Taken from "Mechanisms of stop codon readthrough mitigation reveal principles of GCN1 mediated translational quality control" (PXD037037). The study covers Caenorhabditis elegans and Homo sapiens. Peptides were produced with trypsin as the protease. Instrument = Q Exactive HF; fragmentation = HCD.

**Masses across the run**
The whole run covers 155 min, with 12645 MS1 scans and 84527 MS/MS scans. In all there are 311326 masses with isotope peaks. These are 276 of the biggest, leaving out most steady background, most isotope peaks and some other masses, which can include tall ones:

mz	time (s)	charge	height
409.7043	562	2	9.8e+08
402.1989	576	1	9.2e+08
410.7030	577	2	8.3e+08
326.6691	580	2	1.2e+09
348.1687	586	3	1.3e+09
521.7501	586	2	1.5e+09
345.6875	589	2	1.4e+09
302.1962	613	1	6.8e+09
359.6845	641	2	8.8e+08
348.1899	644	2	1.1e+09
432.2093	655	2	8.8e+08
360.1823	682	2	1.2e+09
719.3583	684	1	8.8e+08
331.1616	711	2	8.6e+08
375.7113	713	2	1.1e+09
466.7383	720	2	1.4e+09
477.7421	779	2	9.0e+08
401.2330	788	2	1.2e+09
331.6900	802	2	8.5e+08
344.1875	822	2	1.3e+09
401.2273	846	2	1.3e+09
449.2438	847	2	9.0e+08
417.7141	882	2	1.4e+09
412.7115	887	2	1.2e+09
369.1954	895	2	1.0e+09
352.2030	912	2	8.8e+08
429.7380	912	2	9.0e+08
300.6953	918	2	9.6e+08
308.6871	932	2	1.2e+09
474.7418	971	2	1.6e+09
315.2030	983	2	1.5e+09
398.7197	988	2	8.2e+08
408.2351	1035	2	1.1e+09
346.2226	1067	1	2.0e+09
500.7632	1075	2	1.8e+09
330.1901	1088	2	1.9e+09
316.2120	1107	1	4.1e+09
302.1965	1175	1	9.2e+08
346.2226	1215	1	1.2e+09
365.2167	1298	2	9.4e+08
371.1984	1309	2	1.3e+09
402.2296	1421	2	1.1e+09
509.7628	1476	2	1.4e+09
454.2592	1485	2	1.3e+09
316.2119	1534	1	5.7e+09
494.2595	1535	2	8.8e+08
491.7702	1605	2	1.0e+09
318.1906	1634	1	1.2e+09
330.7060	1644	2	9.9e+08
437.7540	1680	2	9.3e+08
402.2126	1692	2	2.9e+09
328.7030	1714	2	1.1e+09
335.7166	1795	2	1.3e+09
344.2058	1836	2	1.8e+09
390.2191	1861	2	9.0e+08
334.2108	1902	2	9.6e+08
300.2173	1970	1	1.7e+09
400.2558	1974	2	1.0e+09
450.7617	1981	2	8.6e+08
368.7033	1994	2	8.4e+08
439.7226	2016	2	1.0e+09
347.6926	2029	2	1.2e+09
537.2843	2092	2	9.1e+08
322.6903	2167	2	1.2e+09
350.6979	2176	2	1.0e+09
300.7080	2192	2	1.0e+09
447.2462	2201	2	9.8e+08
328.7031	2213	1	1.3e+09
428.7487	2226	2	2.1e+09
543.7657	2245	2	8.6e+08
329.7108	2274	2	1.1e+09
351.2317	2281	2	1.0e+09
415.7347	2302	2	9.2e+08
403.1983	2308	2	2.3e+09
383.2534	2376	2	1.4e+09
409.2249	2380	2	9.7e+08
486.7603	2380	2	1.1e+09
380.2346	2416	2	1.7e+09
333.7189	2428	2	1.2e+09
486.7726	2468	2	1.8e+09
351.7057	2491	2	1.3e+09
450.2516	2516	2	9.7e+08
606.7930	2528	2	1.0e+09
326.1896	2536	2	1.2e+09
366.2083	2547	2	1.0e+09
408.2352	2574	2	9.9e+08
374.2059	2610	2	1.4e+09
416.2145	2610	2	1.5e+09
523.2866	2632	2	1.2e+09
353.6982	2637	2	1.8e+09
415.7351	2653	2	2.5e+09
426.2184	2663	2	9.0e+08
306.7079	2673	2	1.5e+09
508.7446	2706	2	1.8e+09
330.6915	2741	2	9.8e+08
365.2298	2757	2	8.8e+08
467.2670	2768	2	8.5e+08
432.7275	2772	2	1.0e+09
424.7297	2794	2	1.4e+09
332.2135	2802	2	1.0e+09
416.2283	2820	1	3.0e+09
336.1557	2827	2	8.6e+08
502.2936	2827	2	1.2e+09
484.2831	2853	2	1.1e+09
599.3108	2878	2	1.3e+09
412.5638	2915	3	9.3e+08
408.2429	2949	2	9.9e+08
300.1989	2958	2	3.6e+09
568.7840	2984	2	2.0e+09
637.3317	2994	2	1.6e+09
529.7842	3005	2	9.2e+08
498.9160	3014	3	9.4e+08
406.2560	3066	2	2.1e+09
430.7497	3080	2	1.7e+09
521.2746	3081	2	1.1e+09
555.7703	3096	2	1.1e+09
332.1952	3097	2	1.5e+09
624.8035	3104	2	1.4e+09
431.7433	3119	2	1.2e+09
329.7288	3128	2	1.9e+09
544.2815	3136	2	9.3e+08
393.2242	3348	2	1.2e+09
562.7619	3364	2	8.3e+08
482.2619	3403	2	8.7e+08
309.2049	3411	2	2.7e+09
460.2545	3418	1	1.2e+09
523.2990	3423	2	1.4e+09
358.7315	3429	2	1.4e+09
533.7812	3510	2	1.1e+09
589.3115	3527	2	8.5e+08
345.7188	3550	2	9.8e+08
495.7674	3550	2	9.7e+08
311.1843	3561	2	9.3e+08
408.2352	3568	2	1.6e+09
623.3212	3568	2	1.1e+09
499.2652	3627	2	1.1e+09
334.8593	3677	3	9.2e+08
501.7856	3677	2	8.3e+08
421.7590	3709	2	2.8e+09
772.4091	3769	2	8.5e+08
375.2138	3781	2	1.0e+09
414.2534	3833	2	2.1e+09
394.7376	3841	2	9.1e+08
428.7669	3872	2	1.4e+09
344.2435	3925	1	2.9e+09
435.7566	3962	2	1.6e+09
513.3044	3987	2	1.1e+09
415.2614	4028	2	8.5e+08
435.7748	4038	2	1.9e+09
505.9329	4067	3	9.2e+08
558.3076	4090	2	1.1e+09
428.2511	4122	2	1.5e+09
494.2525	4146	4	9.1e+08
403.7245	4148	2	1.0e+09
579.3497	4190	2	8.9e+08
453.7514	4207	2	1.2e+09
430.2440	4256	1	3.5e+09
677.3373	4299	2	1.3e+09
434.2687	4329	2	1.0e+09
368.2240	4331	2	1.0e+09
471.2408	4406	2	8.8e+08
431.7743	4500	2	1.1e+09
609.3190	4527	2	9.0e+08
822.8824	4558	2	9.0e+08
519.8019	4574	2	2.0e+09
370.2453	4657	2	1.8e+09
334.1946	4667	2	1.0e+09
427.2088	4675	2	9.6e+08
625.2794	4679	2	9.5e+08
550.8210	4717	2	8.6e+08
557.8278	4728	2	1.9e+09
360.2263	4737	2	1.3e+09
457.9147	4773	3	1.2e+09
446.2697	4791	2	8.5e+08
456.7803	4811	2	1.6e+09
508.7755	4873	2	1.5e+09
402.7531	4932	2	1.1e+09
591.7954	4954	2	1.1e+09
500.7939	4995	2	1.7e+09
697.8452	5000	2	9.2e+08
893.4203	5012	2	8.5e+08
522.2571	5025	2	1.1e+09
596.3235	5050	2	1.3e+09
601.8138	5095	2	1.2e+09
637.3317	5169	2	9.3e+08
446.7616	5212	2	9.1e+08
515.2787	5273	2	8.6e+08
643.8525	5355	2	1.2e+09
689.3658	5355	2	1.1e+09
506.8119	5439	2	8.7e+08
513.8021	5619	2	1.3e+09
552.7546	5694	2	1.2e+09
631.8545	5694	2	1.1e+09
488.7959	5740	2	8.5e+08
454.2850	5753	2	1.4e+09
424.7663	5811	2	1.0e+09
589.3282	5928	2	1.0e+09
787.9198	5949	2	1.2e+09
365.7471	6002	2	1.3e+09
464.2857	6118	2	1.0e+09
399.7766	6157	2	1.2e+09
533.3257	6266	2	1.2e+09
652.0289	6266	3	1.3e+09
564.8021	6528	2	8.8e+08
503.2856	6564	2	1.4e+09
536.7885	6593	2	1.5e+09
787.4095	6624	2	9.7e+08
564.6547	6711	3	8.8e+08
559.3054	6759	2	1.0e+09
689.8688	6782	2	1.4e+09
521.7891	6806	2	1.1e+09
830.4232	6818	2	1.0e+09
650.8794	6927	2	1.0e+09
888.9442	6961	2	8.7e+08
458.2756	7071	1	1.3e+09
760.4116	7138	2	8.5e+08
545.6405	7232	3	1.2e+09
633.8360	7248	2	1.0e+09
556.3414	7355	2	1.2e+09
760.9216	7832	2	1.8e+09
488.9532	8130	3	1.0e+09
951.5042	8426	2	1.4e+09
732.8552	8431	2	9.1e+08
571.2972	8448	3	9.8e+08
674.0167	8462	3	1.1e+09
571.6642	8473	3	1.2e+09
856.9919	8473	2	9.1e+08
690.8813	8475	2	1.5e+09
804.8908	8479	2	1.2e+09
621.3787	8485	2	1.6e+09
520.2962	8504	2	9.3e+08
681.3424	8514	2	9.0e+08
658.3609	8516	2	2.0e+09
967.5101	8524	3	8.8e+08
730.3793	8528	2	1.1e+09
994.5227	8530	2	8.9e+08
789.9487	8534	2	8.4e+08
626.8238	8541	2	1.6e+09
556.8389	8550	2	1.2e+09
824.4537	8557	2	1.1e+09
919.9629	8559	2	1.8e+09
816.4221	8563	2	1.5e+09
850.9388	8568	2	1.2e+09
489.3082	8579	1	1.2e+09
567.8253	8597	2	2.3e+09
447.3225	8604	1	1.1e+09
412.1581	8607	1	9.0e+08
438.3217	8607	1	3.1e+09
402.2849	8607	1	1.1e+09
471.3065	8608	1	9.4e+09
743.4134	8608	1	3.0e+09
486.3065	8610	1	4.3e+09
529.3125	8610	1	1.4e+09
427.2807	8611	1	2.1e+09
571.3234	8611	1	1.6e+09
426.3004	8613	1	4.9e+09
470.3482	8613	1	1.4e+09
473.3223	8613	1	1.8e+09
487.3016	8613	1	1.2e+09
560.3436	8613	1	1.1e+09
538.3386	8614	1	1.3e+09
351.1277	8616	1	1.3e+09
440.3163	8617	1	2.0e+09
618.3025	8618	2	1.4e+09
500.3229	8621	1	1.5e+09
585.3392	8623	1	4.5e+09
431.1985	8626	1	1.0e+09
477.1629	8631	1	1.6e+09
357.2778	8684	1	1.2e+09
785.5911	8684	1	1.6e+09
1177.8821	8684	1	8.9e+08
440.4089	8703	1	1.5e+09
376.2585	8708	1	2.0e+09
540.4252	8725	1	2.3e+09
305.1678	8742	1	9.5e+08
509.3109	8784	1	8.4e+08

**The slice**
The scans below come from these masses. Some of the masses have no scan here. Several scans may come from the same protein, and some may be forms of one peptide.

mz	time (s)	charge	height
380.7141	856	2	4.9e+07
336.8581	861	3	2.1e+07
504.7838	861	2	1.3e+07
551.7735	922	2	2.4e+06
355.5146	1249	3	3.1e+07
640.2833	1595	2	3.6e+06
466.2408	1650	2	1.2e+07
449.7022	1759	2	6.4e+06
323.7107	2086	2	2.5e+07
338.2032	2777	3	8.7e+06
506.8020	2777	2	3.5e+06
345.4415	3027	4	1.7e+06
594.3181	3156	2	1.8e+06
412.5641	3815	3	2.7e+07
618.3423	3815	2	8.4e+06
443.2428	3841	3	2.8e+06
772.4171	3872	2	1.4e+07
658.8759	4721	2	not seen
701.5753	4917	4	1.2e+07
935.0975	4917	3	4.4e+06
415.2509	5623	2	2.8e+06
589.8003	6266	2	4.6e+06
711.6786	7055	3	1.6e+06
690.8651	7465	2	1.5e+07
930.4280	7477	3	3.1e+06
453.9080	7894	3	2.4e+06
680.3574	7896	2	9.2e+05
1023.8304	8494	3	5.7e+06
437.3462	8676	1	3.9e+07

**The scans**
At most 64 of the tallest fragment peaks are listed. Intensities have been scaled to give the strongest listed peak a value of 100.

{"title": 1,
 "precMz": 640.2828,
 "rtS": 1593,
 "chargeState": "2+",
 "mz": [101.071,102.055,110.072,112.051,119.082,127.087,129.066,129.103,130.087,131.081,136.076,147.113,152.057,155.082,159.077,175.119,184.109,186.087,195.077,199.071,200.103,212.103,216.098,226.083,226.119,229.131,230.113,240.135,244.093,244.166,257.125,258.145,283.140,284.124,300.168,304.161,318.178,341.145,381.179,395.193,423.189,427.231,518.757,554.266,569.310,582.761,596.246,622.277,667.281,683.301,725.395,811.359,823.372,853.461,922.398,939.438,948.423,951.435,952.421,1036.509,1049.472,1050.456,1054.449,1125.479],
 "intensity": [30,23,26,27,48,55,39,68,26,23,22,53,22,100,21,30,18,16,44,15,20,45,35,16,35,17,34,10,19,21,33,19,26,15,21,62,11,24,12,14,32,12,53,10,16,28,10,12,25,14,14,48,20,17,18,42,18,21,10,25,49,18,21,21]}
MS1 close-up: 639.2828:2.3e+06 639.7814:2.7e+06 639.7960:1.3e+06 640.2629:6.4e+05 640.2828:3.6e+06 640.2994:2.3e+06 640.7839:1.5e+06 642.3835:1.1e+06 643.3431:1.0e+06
Explained peaks: 101.071: imm(Q), 102.055: imm(E), 127.087: a2, 136.076: imm(Y), 155.082: b2, 175.119: y1, 212.103: internal GAT-H2O, 226.119: b3, 230.113: internal GAT, 257.125: internal QGA, 284.124: internal PAD, 304.161: y2, 341.145: b4, 683.301: y5, 811.359: y7, 922.398: y8-NH3, 1054.449: y9, 1125.479: y10
Top candidate: GPADQGATYDER [0.99]
Protein: Large ribosomal subunit protein uL2 C-terminal domain-containing protein (mrpl-2, O45110)

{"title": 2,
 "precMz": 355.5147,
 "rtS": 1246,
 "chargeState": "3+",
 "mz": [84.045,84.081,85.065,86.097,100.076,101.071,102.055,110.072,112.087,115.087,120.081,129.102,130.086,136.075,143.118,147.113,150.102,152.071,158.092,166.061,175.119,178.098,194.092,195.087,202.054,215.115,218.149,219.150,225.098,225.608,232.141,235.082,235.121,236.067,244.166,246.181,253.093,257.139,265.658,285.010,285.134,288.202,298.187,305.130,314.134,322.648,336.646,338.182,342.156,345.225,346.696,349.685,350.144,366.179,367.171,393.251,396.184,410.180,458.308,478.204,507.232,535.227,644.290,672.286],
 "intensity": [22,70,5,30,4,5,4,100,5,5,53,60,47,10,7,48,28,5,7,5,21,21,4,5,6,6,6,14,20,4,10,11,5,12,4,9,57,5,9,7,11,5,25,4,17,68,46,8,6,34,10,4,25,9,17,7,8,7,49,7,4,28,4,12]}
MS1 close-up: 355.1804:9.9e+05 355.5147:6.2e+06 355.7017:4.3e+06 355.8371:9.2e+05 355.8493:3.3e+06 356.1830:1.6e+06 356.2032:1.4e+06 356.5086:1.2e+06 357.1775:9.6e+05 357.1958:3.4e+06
Explained peaks: 84.081: imm(K-NH3), 86.097: imm(L/I), 110.072: imm(H), 120.081: imm(F), 129.102: y1-H2O, 130.086: y1-NH3, 147.113: y1, 246.181: y2, 265.658: y4^2, 336.646: b6^2, 393.251: y3, 410.180: b7^2, 535.227: b5, 644.290: a6, 672.286: b6
Top candidate: LSC(cam)SSHFVK [0.65]
Protein: Olfactory receptor 1L1 (OR1L1, Q8NH94, Homo sapiens), if the peptide is right

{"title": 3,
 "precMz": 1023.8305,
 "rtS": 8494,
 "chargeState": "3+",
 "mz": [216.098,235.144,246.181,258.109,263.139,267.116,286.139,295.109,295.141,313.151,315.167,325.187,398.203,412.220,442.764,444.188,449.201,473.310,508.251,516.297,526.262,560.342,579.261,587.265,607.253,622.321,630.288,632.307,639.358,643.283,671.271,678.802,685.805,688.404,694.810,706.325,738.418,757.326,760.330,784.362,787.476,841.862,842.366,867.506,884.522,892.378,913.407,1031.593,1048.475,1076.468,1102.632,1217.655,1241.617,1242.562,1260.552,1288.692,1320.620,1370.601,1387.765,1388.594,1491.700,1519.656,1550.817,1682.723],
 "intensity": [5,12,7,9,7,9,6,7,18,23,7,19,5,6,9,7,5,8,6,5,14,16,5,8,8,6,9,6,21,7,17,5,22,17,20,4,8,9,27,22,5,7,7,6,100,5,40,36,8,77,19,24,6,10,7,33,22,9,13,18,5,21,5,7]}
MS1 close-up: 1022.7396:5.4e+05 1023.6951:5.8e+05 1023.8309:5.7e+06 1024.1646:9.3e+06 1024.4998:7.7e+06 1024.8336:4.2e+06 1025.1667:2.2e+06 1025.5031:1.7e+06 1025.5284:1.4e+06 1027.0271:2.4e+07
Explained peaks: 216.098: internal SQ, 235.144: internal YV-CO, 246.181: y2, 258.109: b3, 263.139: internal YV, 267.116: internal MY-CO, 286.139: internal VAD, 295.109: internal MY, 295.141: internal PSQ-H2O, 313.151: internal PSQ, 315.167: internal VQS, 325.187: internal PVQ, 412.220: internal PVQS, 442.764: y8^2, 449.201: internal YVAD, 473.310: y4, 516.297: y9^2, 526.262: internal PVQSN, 560.342: y5, 587.265: b10^2, 607.253: internal PSQMY, 643.283: a6, 671.271: b6, 685.805: b12-H2O^2, 688.404: y6, 694.810: b12^2, 706.325: internal PSQMYV, 760.330: b13^2, 784.362: b7, 787.476: y7, 841.862: b14^2, 842.366: b14^2 iso1, 884.522: y8, 913.407: b8, 1031.593: y9, 1048.475: a9, 1076.468: b9, 1102.632: y10, 1217.655: y11, 1260.552: b11, 1288.692: y12, 1370.601: b12-H2O, 1387.765: y13, 1519.656: b13, 1550.817: y14, 1682.723: b14
Top candidate: AADEFHIEYPSQMYVADAFPVQSNIVK [0.99]
Protein: Large ribosomal subunit protein uL22m (mrpl-22, Q9XX18)

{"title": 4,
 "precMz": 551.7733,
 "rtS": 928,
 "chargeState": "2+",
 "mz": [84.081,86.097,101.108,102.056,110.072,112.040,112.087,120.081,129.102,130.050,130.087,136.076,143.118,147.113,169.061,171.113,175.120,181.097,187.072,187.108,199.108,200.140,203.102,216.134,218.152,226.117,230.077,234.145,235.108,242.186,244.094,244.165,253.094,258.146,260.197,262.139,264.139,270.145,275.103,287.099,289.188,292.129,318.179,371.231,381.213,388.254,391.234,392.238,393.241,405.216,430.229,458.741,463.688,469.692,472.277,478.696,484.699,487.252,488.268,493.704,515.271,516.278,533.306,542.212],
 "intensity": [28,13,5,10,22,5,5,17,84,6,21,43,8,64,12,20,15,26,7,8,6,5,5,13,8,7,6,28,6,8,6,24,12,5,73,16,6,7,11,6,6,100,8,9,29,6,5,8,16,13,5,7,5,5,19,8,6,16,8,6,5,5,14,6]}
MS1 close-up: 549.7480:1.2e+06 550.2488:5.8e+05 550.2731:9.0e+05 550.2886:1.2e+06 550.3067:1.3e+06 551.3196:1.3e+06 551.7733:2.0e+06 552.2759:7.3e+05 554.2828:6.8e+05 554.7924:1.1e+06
Explained peaks: 84.081: imm(K-NH3), 86.097: imm(L/I), 101.108: imm(K), 102.056: a1, 129.102: y1-H2O, 130.050: b1, 130.087: y1-NH3, 147.113: y1, 169.061: b2-H2O, 187.072: b2, 230.077: internal GGD, 244.094: b3, 262.139: y2, 287.099: internal GGGD, 430.229: y8^2, 458.741: y9^2, 472.277: y4, 487.252: y10^2
Top candidate: (ac)-SGGGDSKPIDK [0.99]
Protein: ADP/ATP translocase (ant-1.4, G5EFU2)

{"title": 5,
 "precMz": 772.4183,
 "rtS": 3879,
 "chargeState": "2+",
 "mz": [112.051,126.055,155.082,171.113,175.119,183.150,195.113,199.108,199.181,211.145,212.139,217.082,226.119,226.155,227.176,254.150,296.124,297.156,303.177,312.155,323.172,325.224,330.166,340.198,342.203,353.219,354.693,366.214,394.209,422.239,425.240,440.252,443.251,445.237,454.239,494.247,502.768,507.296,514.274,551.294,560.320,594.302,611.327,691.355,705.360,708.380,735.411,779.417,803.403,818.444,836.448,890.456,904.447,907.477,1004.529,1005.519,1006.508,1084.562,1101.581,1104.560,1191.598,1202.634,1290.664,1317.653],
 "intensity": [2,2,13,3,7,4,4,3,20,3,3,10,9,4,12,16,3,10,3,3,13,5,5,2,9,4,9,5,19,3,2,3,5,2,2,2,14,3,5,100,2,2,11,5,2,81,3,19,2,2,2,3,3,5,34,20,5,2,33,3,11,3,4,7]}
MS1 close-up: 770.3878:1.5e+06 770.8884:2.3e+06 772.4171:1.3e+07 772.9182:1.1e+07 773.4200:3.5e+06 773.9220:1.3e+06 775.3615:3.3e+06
Explained peaks: 171.113: internal TP-CO, 175.119: y1, 195.113: internal PP, 199.108: internal TP, 199.181: a2, 217.082: internal DT, 226.119: internal PQ, 227.176: b2, 297.156: internal PQA, 303.177: y2, 312.155: internal LDT-H2O, 323.172: internal PPQ, 330.166: internal LDT, 342.203: b3, 394.209: internal PPQA, 425.240: b4-H2O, 443.251: b4, 454.239: y8^2, 502.768: y9^2, 514.274: y4, 551.294: y10^2, 594.302: y5-NH3, 611.327: y5, 691.355: y6-NH3, 708.380: y6, 779.417: y7, 818.444: b8-H2O, 836.448: b8, 890.456: y8-NH3, 907.477: y8, 1004.529: y9, 1084.562: y10-NH3, 1101.581: y10, 1202.634: y11, 1317.653: y12
Top candidate: ILDTPPQAPPPNQR [0.99]
Protein: Large ribosomal subunit protein uL2 C-terminal domain-containing protein (mrpl-2, O45110)

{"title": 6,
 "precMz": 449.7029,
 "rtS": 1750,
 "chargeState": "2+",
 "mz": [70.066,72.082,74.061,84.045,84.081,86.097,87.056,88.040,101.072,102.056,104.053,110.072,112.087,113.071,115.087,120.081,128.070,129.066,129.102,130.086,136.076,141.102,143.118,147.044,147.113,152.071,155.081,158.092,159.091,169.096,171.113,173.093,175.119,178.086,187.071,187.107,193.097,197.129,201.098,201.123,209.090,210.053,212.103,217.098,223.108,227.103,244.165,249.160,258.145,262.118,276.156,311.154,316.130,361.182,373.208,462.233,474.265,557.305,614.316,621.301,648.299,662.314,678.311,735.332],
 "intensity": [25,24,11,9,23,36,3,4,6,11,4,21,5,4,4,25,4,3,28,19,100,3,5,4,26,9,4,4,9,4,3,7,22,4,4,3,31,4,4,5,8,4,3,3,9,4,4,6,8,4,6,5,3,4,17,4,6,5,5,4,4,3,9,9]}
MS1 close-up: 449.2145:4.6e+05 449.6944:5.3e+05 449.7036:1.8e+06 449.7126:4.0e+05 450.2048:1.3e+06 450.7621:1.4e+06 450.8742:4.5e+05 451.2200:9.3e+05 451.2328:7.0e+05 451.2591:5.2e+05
Explained peaks: 70.066: imm(P), 74.061: imm(T), 84.045: imm(E-H2O), 84.081: imm(K-NH3), 102.056: imm(E), 104.053: imm(M), 129.102: y1-H2O, 130.086: y1-NH3, 136.076: imm(Y), 147.113: y1, 193.097: a2, 258.145: y2-H2O, 276.156: y2, 311.154: y5^2, 373.208: y3, 474.265: y4, 614.316: y6-CH4SO, 621.301: y5, 678.311: y6
Top candidate: GYGM(ox)TPEK [0.95]
Protein: Large ribosomal subunit protein uL22m (mrpl-22, Q9XX18)

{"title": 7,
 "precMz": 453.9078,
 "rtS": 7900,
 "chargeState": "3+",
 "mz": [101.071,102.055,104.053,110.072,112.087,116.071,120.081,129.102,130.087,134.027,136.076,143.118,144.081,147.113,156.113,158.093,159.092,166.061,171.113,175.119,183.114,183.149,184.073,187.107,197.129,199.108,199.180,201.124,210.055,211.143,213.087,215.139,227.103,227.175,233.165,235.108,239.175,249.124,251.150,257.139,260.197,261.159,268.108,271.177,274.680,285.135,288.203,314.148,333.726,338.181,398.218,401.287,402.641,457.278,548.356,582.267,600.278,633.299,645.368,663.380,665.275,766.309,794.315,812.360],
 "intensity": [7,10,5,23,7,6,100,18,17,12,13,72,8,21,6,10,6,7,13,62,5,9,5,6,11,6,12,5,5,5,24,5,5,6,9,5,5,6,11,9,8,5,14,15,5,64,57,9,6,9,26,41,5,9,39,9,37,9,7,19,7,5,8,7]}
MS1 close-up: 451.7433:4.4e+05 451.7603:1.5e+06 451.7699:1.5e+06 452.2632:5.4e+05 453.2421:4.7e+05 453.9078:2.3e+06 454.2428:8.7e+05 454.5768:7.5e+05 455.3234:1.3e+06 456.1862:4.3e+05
Explained peaks: 110.072: imm(H), 112.087: imm(R-NH3), 120.081: imm(F), 158.093: y1-NH3, 175.119: y1, 183.114: internal LS-H2O, 199.180: internal LL-CO, 201.124: internal LS, 213.087: internal DP, 227.175: internal LL, 233.165: internal FL-CO, 251.150: internal HL, 257.139: a2, 261.159: internal FL, 271.177: y2-NH3, 274.680: y4^2, 285.135: b2, 288.203: y2, 338.181: internal HLS, 398.218: b3, 401.287: y3, 548.356: y4, 582.267: b5-H2O, 600.278: b5, 645.368: y5-H2O, 663.380: y5, 812.360: b7
Top candidate: FHLSDPDFLLR [0.99]
Protein: ditrans,polycis-polyprenyl diphosphate synthase [(2E,6E)-farnesyldiphosphate specific] (CELE_F37B12.3, Q20118)

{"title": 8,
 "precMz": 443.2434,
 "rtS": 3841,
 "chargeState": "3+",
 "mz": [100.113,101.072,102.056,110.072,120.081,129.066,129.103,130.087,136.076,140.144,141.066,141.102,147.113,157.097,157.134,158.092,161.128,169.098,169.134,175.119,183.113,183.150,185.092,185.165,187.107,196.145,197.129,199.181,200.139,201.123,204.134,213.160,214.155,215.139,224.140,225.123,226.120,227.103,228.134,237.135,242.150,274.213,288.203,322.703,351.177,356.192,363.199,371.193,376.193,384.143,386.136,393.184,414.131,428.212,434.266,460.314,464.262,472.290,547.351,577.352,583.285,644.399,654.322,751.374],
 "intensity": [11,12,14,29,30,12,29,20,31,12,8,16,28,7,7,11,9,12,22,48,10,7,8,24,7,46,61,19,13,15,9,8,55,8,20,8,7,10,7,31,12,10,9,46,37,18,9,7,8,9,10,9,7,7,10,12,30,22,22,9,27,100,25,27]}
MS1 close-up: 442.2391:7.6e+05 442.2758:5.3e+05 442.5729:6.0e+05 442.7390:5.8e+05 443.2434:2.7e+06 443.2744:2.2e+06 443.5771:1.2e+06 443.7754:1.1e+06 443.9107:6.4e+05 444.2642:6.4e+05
Explained peaks: 110.072: imm(H), 136.076: imm(Y), 158.092: y1-NH3, 175.119: y1, 226.120: internal PAG, 237.135: b2, 351.177: b3, 363.199: y3, 376.193: y7^2, 464.262: b4, 577.352: b5, 583.285: y5, 654.322: y6, 751.374: y7
Top candidate: VHNLIPAGYSTR [0.99]
Protein: Large ribosomal subunit protein uL2 C-terminal domain-containing protein (mrpl-2, O45110)

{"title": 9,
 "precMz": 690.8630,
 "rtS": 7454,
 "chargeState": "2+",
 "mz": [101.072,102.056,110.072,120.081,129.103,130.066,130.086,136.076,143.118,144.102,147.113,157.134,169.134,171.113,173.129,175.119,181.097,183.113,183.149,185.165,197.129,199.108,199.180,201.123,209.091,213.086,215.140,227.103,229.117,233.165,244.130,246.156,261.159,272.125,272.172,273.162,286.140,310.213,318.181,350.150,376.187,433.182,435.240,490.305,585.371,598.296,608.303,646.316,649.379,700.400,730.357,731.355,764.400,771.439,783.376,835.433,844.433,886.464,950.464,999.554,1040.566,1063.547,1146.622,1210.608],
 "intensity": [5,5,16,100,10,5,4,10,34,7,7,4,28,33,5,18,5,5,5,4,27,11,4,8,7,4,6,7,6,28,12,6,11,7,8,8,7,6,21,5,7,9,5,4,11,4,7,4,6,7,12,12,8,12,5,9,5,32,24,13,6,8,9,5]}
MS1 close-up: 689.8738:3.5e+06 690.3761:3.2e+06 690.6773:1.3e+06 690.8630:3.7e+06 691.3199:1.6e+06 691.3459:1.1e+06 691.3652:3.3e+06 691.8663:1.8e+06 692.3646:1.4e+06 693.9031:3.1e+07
Explained peaks: 120.081: imm(F), 143.118: a2, 171.113: b2, 175.119: y1, 318.181: b3, 376.187: internal FLD, 585.371: y5-CH4SO, 700.400: y6-CH4SO, 764.400: y6, 771.439: y7-CH4SO, 835.433: y7, 886.464: y8-CH4SO, 950.464: y8, 999.554: y9-CH4SO, 1063.547: y9, 1146.622: y10-CH4SO, 1210.608: y10
Top candidate: AVFLDADTM(ox)IIR [0.99]
Protein: glycogenin glucosyltransferase (gyg-2, O45819)

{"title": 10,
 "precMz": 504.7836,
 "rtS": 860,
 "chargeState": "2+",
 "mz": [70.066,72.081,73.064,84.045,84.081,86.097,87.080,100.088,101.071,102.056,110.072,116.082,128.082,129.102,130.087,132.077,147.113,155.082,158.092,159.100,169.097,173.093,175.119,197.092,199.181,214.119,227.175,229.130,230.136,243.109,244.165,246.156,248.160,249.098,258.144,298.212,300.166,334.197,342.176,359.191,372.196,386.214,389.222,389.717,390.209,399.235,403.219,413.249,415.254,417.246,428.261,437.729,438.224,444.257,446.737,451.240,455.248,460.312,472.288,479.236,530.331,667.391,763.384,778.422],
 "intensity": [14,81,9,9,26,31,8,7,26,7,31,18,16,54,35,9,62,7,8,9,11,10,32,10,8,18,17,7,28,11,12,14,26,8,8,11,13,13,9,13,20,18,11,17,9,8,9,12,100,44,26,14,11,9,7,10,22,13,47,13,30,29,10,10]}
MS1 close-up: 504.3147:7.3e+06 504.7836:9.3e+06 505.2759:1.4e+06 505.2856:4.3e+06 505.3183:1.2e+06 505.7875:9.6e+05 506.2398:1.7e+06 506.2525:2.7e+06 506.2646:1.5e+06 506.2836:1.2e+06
Explained peaks: 72.081: imm(V), 84.045: imm(Q-NH3), 84.081: imm(K-NH3), 86.097: imm(L/I), 101.071: imm(Q), 110.072: imm(H), 129.102: y1-H2O, 130.087: y1-NH3, 147.113: y1, 197.092: b2-NH3, 214.119: b2, 334.197: y7^2, 342.176: b3, 389.717: y8-NH3^2, 417.246: y5, 446.737: y9-NH3^2, 451.240: a4, 455.248: y9^2, 479.236: b4, 530.331: y6, 667.391: y7, 763.384: b8, 778.422: y8-NH3
Top candidate: VNQHIGGGVK [0.99]
Protein: Large ribosomal subunit protein uL2 C-terminal domain-containing protein (mrpl-2, O45110)

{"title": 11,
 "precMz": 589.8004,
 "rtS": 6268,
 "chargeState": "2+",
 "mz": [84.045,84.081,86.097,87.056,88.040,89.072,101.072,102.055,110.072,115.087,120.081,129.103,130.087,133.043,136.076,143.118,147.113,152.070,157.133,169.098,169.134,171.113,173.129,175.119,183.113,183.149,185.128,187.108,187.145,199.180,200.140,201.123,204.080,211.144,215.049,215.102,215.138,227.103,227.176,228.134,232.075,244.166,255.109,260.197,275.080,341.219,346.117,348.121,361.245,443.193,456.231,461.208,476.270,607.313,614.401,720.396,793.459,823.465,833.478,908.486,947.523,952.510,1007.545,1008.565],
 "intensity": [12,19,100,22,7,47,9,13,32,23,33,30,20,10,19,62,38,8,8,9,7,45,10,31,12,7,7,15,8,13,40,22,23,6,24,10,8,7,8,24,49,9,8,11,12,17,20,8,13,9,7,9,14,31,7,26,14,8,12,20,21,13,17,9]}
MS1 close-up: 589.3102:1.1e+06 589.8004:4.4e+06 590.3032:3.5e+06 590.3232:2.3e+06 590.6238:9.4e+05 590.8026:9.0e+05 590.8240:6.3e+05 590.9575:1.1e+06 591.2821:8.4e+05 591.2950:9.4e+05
Explained peaks: 84.081: imm(K-NH3), 86.097: imm(L/I), 87.056: imm(N), 88.040: imm(D), 129.103: y1-H2O, 130.087: y1-NH3, 133.043: imm(C(cam)), 147.113: y1, 204.080: a2, 232.075: b2, 260.197: y2, 341.219: internal NLL, 346.117: b3, 348.121: internal MDT, 361.245: y3, 461.208: internal LMDT, 476.270: y4, 607.313: y5, 720.396: y6, 833.478: y7, 947.523: y8
Top candidate: AC(cam)NLLMDTIK [0.99]
Protein: Large ribosomal subunit protein uL22m (mrpl-22, Q9XX18)

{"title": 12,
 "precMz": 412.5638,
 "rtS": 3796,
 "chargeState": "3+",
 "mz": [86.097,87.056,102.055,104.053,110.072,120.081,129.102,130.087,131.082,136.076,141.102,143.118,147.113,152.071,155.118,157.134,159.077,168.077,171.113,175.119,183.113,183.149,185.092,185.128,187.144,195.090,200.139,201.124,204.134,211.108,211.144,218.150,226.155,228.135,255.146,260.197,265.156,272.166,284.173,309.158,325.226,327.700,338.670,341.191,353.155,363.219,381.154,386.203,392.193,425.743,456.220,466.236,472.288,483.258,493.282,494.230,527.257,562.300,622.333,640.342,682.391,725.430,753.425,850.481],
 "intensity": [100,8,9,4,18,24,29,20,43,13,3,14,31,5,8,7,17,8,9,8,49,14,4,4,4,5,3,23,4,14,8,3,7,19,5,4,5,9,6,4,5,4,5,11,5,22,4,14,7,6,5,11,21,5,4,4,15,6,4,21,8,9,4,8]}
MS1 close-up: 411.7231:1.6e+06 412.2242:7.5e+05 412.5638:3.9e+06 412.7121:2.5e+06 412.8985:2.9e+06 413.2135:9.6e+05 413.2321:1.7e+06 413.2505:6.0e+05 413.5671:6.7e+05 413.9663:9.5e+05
Explained peaks: 86.097: imm(L/I), 87.056: imm(N), 110.072: imm(H), 129.102: y1-H2O, 130.087: y1-NH3, 131.082: a2, 147.113: y1, 157.134: internal AI-CO, 159.077: b2, 183.149: internal PL-CO, 185.128: internal AI, 200.139: internal IN-CO, 211.144: internal PL, 228.135: internal IN, 284.173: y2, 341.191: y3, 381.154: internal ADGH, 386.203: b4, 425.743: y8^2, 456.220: y4, 466.236: b5-NH3, 483.258: b5, 527.257: y5, 622.333: y6-H2O, 640.342: y6, 753.425: y7, 850.481: y8
Top candidate: SAINPLLADGHK [0.99]
Protein: Endoplasmic reticulum resident protein 44.2 (erp-44.2, Q17688)

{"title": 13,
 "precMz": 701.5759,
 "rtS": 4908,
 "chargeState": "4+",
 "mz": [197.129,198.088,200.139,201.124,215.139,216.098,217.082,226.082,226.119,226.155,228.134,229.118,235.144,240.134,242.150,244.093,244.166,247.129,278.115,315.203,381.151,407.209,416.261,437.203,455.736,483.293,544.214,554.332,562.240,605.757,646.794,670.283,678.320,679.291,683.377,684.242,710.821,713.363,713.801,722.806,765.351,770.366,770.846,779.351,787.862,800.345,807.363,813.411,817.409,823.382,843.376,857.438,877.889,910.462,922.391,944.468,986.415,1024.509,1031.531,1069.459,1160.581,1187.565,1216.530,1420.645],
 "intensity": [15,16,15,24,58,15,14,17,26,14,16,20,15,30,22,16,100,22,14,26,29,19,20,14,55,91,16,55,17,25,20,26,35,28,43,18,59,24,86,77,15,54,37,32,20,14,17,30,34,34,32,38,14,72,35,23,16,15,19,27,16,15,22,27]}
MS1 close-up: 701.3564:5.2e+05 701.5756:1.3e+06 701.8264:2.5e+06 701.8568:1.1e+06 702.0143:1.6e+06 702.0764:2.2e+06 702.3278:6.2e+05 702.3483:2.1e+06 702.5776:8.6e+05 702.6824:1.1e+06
Explained peaks: 201.124: internal SL, 216.098: a2, 217.082: internal SE, 226.082: b2-H2O, 226.155: y2-H2O, 240.134: internal APA, 242.150: y5^2, 244.093: b2, 244.166: y2, 315.203: y3, 381.151: b3, 483.293: y5, 544.214: b4, 554.332: y6, 562.240: b8^2, 605.757: b9^2, 670.283: b10-H2O^2, 679.291: b10^2, 683.377: y7, 713.801: b11-H2O^2, 722.806: b11^2, 779.351: b12^2, 843.376: b13^2, 857.438: y9, 877.889: b14-H2O^2, 944.468: y10, 986.415: b7
Top candidate: NEHYQQWHSFSLQSSSSSEAPAAPK [0.99]
Protein: glycogenin glucosyltransferase (gyg-2, O45819)

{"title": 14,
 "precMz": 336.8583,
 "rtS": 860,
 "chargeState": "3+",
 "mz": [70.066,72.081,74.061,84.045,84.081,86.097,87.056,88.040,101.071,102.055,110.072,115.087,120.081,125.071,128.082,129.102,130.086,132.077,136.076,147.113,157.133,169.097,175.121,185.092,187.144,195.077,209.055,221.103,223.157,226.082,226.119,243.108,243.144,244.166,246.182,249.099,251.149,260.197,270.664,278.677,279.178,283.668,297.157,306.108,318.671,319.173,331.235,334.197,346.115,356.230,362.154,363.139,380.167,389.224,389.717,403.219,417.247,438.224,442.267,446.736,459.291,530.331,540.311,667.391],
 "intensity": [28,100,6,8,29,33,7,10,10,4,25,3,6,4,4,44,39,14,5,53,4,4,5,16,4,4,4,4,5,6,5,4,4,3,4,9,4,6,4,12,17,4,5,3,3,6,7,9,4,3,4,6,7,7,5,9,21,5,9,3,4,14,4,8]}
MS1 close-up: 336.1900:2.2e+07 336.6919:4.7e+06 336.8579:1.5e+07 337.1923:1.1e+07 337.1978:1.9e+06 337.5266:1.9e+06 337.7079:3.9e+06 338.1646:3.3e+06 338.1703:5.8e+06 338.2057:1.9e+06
The same neutral mass as scan 10, at another charge and at about the same time. Shared peaks include scan 10's y1, y5, y6, y7 and y7^2.
Explained peaks: 72.081: imm(V), 74.061: y1^2, 84.045: imm(Q-NH3), 84.081: imm(K-NH3), 86.097: imm(L/I), 87.056: imm(N), 101.071: imm(Q), 110.072: imm(H), 129.102: y1-H2O, 130.086: y1-NH3, 147.113: y1, 223.157: internal HI-CO, 243.108: internal NQ, 246.182: y2, 251.149: internal HI, 334.197: y7^2, 380.167: internal NQH, 389.717: y8-NH3^2, 417.247: y5, 446.736: y9-NH3^2, 530.331: y6, 667.391: y7
Top candidate: VNQHIGGGVK [0.98]
Protein: Large ribosomal subunit protein uL2 C-terminal domain-containing protein (mrpl-2, O45110)

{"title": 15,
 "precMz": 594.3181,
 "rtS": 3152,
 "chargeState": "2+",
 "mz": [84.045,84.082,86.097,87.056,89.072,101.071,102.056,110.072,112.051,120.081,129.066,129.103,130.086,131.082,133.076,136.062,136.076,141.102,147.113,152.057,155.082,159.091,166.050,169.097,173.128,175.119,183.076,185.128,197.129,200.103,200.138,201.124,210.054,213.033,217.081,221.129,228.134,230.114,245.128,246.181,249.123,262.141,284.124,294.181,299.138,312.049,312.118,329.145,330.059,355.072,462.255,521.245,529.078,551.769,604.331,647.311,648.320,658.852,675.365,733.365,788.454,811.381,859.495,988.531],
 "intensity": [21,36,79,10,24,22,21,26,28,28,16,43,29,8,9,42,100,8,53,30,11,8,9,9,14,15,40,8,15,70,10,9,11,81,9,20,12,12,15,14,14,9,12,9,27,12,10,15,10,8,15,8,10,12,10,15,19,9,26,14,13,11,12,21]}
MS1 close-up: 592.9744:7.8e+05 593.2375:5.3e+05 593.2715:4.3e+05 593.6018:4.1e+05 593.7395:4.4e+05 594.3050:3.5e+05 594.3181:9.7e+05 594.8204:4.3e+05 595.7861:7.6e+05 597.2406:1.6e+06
Explained peaks: 84.045: imm(E-H2O), 84.082: imm(K-NH3), 86.097: imm(L/I), 101.071: imm(Q), 102.056: imm(E), 129.103: y1-H2O, 130.086: y1-NH3, 147.113: y1, 183.076: b2-NH3, 200.103: b2, 230.114: internal AAS, 246.181: y2, 312.118: b3-NH3, 329.145: b3, 462.255: y4, 604.331: y6, 675.365: y7, 788.454: y8, 859.495: y9, 988.531: y10
Top candidate: AQEALAAASEVK [0.99]
Protein: RNA exonuclease 4 (CELE_Y17G7B.12, Q9XXI3)

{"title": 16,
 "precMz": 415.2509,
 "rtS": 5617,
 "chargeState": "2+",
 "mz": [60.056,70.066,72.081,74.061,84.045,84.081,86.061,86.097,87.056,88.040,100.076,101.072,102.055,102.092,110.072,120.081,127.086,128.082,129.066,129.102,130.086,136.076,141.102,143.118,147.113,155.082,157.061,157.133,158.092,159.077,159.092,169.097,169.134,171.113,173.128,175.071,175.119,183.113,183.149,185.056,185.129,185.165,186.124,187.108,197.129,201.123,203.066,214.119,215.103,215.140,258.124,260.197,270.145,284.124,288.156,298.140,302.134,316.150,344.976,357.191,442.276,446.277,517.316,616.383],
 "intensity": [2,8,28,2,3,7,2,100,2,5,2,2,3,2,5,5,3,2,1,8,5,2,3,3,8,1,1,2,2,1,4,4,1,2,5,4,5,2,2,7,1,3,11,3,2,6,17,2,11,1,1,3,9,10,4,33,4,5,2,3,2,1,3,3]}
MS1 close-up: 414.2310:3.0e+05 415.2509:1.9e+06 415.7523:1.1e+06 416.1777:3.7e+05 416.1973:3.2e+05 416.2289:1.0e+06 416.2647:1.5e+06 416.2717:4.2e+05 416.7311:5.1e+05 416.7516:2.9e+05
Explained peaks: 72.081: imm(V), 84.081: imm(K-NH3), 86.097: imm(L/I), 87.056: a1, 129.102: y1-H2O, 130.086: y1-NH3, 143.118: internal VA-CO, 147.113: y1, 159.092: imm(W), 171.113: internal VA, 186.124: a2, 214.119: b2, 258.124: internal AW, 260.197: y2, 357.191: internal VAW, 446.277: y3, 517.316: y4, 616.383: y5
Top candidate: NVVAWLK [0.95]
Protein: Endoplasmic reticulum resident protein 44.2 (erp-44.2, Q17688)

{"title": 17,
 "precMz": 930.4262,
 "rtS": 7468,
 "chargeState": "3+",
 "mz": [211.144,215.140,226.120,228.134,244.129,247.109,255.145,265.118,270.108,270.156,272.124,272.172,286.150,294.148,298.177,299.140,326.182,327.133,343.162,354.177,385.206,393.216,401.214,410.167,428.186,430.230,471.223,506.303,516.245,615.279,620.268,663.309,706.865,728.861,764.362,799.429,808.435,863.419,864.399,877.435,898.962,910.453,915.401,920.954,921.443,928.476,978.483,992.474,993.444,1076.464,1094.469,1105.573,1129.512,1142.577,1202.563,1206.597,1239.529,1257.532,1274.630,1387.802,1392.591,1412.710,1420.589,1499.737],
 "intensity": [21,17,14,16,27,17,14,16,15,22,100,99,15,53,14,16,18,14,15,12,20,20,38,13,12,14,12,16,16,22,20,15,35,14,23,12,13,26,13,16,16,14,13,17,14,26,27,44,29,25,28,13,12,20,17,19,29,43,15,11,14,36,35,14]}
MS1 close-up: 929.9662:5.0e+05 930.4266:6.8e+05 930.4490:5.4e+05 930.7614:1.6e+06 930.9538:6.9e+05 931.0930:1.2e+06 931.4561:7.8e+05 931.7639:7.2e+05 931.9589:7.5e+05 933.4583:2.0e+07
Explained peaks: 228.134: b2, 294.148: y2, 327.133: internal NDP, 343.162: b3, 393.216: y3, 471.223: internal NDQL, 506.303: y4, 620.268: b11-H2O^2, 799.429: y7-CH4SO, 863.419: y7, 864.399: b8, 928.476: y8-CH4SO, 992.474: y8, 993.444: b9, 1076.464: b10-H2O, 1094.469: b10, 1105.573: y9, 1206.597: y10, 1239.529: b11-H2O, 1257.532: b11, 1420.589: b12
Top candidate: LNDPEHSAETYYYTIENDQLVM(ox)K [0.99]
Protein: Fatty acid-binding protein homolog 3 (lbp-3, Q20222)

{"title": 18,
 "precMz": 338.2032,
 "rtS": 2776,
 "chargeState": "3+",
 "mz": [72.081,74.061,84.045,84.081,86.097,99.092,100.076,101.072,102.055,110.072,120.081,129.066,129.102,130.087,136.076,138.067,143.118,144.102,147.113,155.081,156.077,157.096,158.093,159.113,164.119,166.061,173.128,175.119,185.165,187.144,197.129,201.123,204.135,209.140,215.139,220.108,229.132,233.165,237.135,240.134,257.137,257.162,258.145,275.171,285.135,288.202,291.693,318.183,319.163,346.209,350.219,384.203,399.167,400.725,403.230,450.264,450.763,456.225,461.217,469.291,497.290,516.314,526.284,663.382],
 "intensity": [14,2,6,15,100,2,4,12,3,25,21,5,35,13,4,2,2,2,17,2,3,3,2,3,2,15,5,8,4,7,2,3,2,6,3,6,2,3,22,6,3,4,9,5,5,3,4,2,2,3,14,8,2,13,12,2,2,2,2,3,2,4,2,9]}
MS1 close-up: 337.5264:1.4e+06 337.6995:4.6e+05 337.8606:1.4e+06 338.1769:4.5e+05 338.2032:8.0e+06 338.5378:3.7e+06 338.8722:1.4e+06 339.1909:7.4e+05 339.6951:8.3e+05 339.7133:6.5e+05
Explained peaks: 72.081: imm(V), 74.061: y1^2, 84.045: imm(Q-NH3), 84.081: imm(K-NH3), 86.097: imm(L/I), 101.072: imm(Q), 110.072: imm(H), 120.081: imm(F), 129.066: internal GA, 129.102: y1-H2O, 130.087: y1-NH3, 147.113: y1, 185.165: a2, 209.140: internal VH-CO, 237.135: internal VH, 257.162: y2-H2O, 258.145: y2-NH3, 275.171: y2, 285.135: internal HF, 318.183: internal FIG, 346.209: y3, 350.219: b3, 384.203: internal VHF, 400.725: y7^2, 403.230: y4, 450.264: y8^2, 450.763: y8^2 iso1, 469.291: a4, 497.290: b4, 516.314: y5, 663.382: y6
Top candidate: IVHFIGAQK [0.99]
Protein: glycogenin glucosyltransferase (gyg-2, O45819)

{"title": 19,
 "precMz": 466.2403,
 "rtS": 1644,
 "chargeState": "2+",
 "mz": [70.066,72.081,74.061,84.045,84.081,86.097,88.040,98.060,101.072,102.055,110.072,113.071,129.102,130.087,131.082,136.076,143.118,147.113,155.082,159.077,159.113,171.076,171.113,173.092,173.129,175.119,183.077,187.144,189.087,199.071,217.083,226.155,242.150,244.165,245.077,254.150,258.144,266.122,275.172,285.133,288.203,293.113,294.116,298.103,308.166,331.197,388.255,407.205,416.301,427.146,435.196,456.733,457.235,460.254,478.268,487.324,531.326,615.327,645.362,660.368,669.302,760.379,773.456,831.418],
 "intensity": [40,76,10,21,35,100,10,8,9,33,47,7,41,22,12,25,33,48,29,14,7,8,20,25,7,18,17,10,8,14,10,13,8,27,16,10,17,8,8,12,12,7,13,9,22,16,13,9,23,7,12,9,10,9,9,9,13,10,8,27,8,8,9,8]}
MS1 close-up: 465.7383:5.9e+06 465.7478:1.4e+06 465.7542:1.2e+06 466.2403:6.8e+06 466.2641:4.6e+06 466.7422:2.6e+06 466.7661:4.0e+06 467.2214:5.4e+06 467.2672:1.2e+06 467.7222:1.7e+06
Explained peaks: 70.066: imm(P), 72.081: imm(V), 84.045: imm(E-H2O), 84.081: imm(K-NH3), 102.055: a1, 110.072: imm(H), 129.102: y1-H2O, 130.087: y1-NH3, 147.113: y1, 189.087: a2, 199.071: b2-H2O, 217.083: b2, 226.155: y2-H2O, 244.165: y2, 308.166: y5^2, 331.197: y3, 435.196: b4-H2O, 456.733: precursor-H2O^2, 457.235: precursor-H2O^2 iso1, 460.254: y4-H2O, 478.268: y4, 615.327: y5, 669.302: b6-H2O
Top candidate: ESVHFSPK with an M+1 precursor [0.99]
Protein: Large ribosomal subunit protein uL22m (mrpl-22, Q9XX18)

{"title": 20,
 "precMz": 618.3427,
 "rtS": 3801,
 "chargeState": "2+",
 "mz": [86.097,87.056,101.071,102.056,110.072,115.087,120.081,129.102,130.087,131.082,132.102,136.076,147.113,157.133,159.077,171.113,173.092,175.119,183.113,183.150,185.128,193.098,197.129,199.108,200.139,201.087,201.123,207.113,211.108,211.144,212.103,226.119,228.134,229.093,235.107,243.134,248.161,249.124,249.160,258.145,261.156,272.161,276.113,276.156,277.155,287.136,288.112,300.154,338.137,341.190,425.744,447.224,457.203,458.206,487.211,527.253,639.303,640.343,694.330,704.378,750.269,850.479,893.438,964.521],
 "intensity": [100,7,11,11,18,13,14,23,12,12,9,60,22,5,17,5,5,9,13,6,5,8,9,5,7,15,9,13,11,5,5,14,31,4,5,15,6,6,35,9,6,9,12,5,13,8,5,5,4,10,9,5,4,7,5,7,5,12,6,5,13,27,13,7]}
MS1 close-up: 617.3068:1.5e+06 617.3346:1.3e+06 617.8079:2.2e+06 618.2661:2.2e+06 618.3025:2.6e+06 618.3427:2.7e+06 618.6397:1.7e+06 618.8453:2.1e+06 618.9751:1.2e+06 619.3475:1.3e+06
The same neutral mass as scan 12, at another charge and at about the same time. Shared peaks include scan 12's b2, y1, y3, y5, y6, y8 and y8^2.
Explained peaks: 86.097: imm(L/I), 87.056: imm(N), 110.072: imm(H), 129.102: y1-H2O, 130.087: y1-NH3, 131.082: a2, 147.113: y1, 159.077: b2, 272.161: b3, 300.154: internal LAD, 341.190: y3, 425.744: y8^2, 527.253: y5, 640.343: y6, 850.479: y8, 964.521: y9
Top candidate: SAINPLLADGHK [0.99]
Protein: Endoplasmic reticulum resident protein 44.2 (erp-44.2, Q17688)

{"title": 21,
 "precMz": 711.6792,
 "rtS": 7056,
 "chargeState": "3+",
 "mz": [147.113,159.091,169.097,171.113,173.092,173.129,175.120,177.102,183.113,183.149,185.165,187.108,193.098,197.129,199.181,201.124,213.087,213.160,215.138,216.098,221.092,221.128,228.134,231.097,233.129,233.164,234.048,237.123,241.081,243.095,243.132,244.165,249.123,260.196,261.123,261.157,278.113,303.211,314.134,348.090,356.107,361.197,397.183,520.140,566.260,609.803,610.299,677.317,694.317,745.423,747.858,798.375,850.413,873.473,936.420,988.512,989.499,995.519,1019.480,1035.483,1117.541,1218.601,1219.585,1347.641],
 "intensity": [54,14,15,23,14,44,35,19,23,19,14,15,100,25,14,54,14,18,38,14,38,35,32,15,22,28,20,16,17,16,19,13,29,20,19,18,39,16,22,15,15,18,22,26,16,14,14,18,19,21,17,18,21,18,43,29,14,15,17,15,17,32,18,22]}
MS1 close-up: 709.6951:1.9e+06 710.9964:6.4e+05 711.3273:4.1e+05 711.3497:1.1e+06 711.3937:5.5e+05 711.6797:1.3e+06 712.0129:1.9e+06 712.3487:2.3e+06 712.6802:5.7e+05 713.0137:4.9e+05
Explained peaks: 147.113: y1, 193.098: a2, 221.092: b2, 278.113: b3, 303.211: y2, 609.803: y10^2, 610.299: y10^2 iso1, 745.423: y6, 747.858: y12^2, 798.375: y13^2, 873.473: y7, 988.512: y8, 1117.541: y9, 1218.601: y10, 1347.641: y11
Top candidate: GYGFITFETEDQAEEIRK [0.99]
Protein: DAZ protein 1 (daz-1, Q20870)

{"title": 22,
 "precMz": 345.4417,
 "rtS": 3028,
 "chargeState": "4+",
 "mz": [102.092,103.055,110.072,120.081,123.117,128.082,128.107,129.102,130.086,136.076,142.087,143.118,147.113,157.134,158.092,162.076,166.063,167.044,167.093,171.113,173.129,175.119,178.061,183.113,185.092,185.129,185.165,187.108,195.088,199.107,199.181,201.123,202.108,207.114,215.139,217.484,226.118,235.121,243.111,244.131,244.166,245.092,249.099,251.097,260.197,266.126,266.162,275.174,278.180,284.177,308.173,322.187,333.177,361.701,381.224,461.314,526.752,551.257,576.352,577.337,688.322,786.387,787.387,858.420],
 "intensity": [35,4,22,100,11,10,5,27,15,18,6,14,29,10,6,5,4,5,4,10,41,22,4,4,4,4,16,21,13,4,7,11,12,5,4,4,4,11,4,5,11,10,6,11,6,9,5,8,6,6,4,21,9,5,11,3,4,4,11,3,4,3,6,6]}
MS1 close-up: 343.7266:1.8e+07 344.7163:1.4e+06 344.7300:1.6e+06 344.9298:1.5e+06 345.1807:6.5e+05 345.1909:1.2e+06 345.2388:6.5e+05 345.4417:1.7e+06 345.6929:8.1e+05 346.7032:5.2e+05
Explained peaks: 110.072: imm(H), 120.081: imm(F), 158.092: y1-NH3, 175.119: y1, 185.165: a2, 266.126: internal GHA, 308.173: internal IGH, 322.187: y2, 526.752: y9^2, 551.257: y4, 688.322: y5, 787.387: y6, 858.420: y7
Top candidate: IVIGHAVHNDFR with an M+1 precursor [0.95]
Protein: RNA exonuclease 4 (CELE_Y17G7B.12, Q9XXI3)

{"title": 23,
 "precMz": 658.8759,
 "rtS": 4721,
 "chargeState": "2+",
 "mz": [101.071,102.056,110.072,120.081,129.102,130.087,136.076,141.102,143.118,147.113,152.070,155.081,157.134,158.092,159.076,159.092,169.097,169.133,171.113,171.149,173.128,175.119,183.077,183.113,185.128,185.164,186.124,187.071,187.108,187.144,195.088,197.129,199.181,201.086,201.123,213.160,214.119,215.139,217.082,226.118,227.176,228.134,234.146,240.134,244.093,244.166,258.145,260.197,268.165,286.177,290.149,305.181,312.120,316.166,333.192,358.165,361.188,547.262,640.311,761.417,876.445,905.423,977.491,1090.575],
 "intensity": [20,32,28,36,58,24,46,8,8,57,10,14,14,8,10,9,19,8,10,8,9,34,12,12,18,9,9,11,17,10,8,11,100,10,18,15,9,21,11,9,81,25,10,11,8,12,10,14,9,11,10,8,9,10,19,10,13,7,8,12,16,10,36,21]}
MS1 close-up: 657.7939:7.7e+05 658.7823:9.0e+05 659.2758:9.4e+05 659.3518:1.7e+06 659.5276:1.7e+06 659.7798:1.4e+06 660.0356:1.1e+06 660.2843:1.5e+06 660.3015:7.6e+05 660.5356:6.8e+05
Explained peaks: 101.071: imm(Q), 129.102: y1-H2O, 130.087: y1-NH3, 147.113: y1, 199.181: a2, 227.176: b2, 260.197: y2, 761.417: y7, 876.445: y8, 977.491: y9, 1090.575: y10
Top candidate: ILITDANSQTLK [0.99]
Protein: CDK5RAP1-like protein (F25B5.5, Q09316)

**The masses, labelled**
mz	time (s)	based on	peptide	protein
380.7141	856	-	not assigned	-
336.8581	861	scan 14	VNQHIGGGVK	mrpl-2
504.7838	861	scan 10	VNQHIGGGVK	mrpl-2
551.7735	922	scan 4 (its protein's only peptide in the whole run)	(ac)-SGGGDSKPIDK	ant-1.4 (rests on one peptide)
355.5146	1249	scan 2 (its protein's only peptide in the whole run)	LSC(cam)SSHFVK (uncertain)	OR1L1, if the peptide is right (rests on one peptide)
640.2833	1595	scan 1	GPADQGATYDER	mrpl-2
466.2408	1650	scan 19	ESVHFSPK with an M+1 precursor	mrpl-22
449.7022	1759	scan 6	GYGM(ox)TPEK	mrpl-22
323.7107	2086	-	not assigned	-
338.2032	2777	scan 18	IVHFIGAQK	gyg-2
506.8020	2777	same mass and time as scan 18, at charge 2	IVHFIGAQK	gyg-2
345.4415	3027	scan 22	IVIGHAVHNDFR with an M+1 precursor	RNA exonuclease 4 (Q9XXI3)
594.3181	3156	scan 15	AQEALAAASEVK	RNA exonuclease 4 (Q9XXI3)
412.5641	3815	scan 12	SAINPLLADGHK	erp-44.2
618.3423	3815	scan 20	SAINPLLADGHK	erp-44.2
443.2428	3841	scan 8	VHNLIPAGYSTR	mrpl-2
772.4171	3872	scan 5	ILDTPPQAPPPNQR	mrpl-2
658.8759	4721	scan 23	ILITDANSQTLK	F25B5.5
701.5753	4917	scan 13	NEHYQQWHSFSLQSSSSSEAPAAPK	gyg-2
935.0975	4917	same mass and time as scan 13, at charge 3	NEHYQQWHSFSLQSSSSSEAPAAPK	gyg-2
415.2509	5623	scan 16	NVVAWLK	erp-44.2
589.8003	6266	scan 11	AC(cam)NLLMDTIK	mrpl-22
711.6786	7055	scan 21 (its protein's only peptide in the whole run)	GYGFITFETEDQAEEIRK	daz-1 (rests on one peptide)
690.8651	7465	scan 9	AVFLDADTM(ox)IIR	gyg-2
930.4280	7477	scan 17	LNDPEHSAETYYYTIENDQLVM(ox)K	lbp-3
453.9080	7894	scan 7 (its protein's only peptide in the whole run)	FHLSDPDFLLR	ditrans,polycis-polyprenyl diphosphate synthase [(2E,6E)-farnesyldiphosphate specific] (Q20118) (rests on one peptide)
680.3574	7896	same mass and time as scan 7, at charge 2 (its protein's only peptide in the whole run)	FHLSDPDFLLR	ditrans,polycis-polyprenyl diphosphate synthase [(2E,6E)-farnesyldiphosphate specific] (Q20118) (rests on one peptide)
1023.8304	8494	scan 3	AADEFHIEYPSQMYVADAFPVQSNIVK	mrpl-22
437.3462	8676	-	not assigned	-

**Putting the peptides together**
- Scans 1, 5, 8, 10 and 14: 4 peptides of Large ribosomal subunit protein uL2 C-terminal domain-containing protein (mrpl-2, O45110). These scans cover residues 74-83, 95-106, 276-289 and 306-317 of its 321 residues.
- Scans 3, 6, 11 and 19: 4 peptides of Large ribosomal subunit protein uL22m (mrpl-22, Q9XX18). These scans cover residues 85-92, 123-130, 158-167 and 173-199 of its 260 residues.
- Scans 9, 13 and 18: 3 peptides of glycogenin glucosyltransferase (gyg-2, O45819). These scans cover residues 97-108, 209-217 and 231-255 of its 300 residues.
- Scans 12, 16 and 20: 2 peptides of Endoplasmic reticulum resident protein 44.2 (erp-44.2, Q17688). These scans cover residues 158-164 and 284-295 of its 413 residues.
- Scans 15 and 22: 2 peptides of RNA exonuclease 4 (CELE_Y17G7B.12, Q9XXI3). These scans cover residues 70-81 and 181-192 of its 269 residues.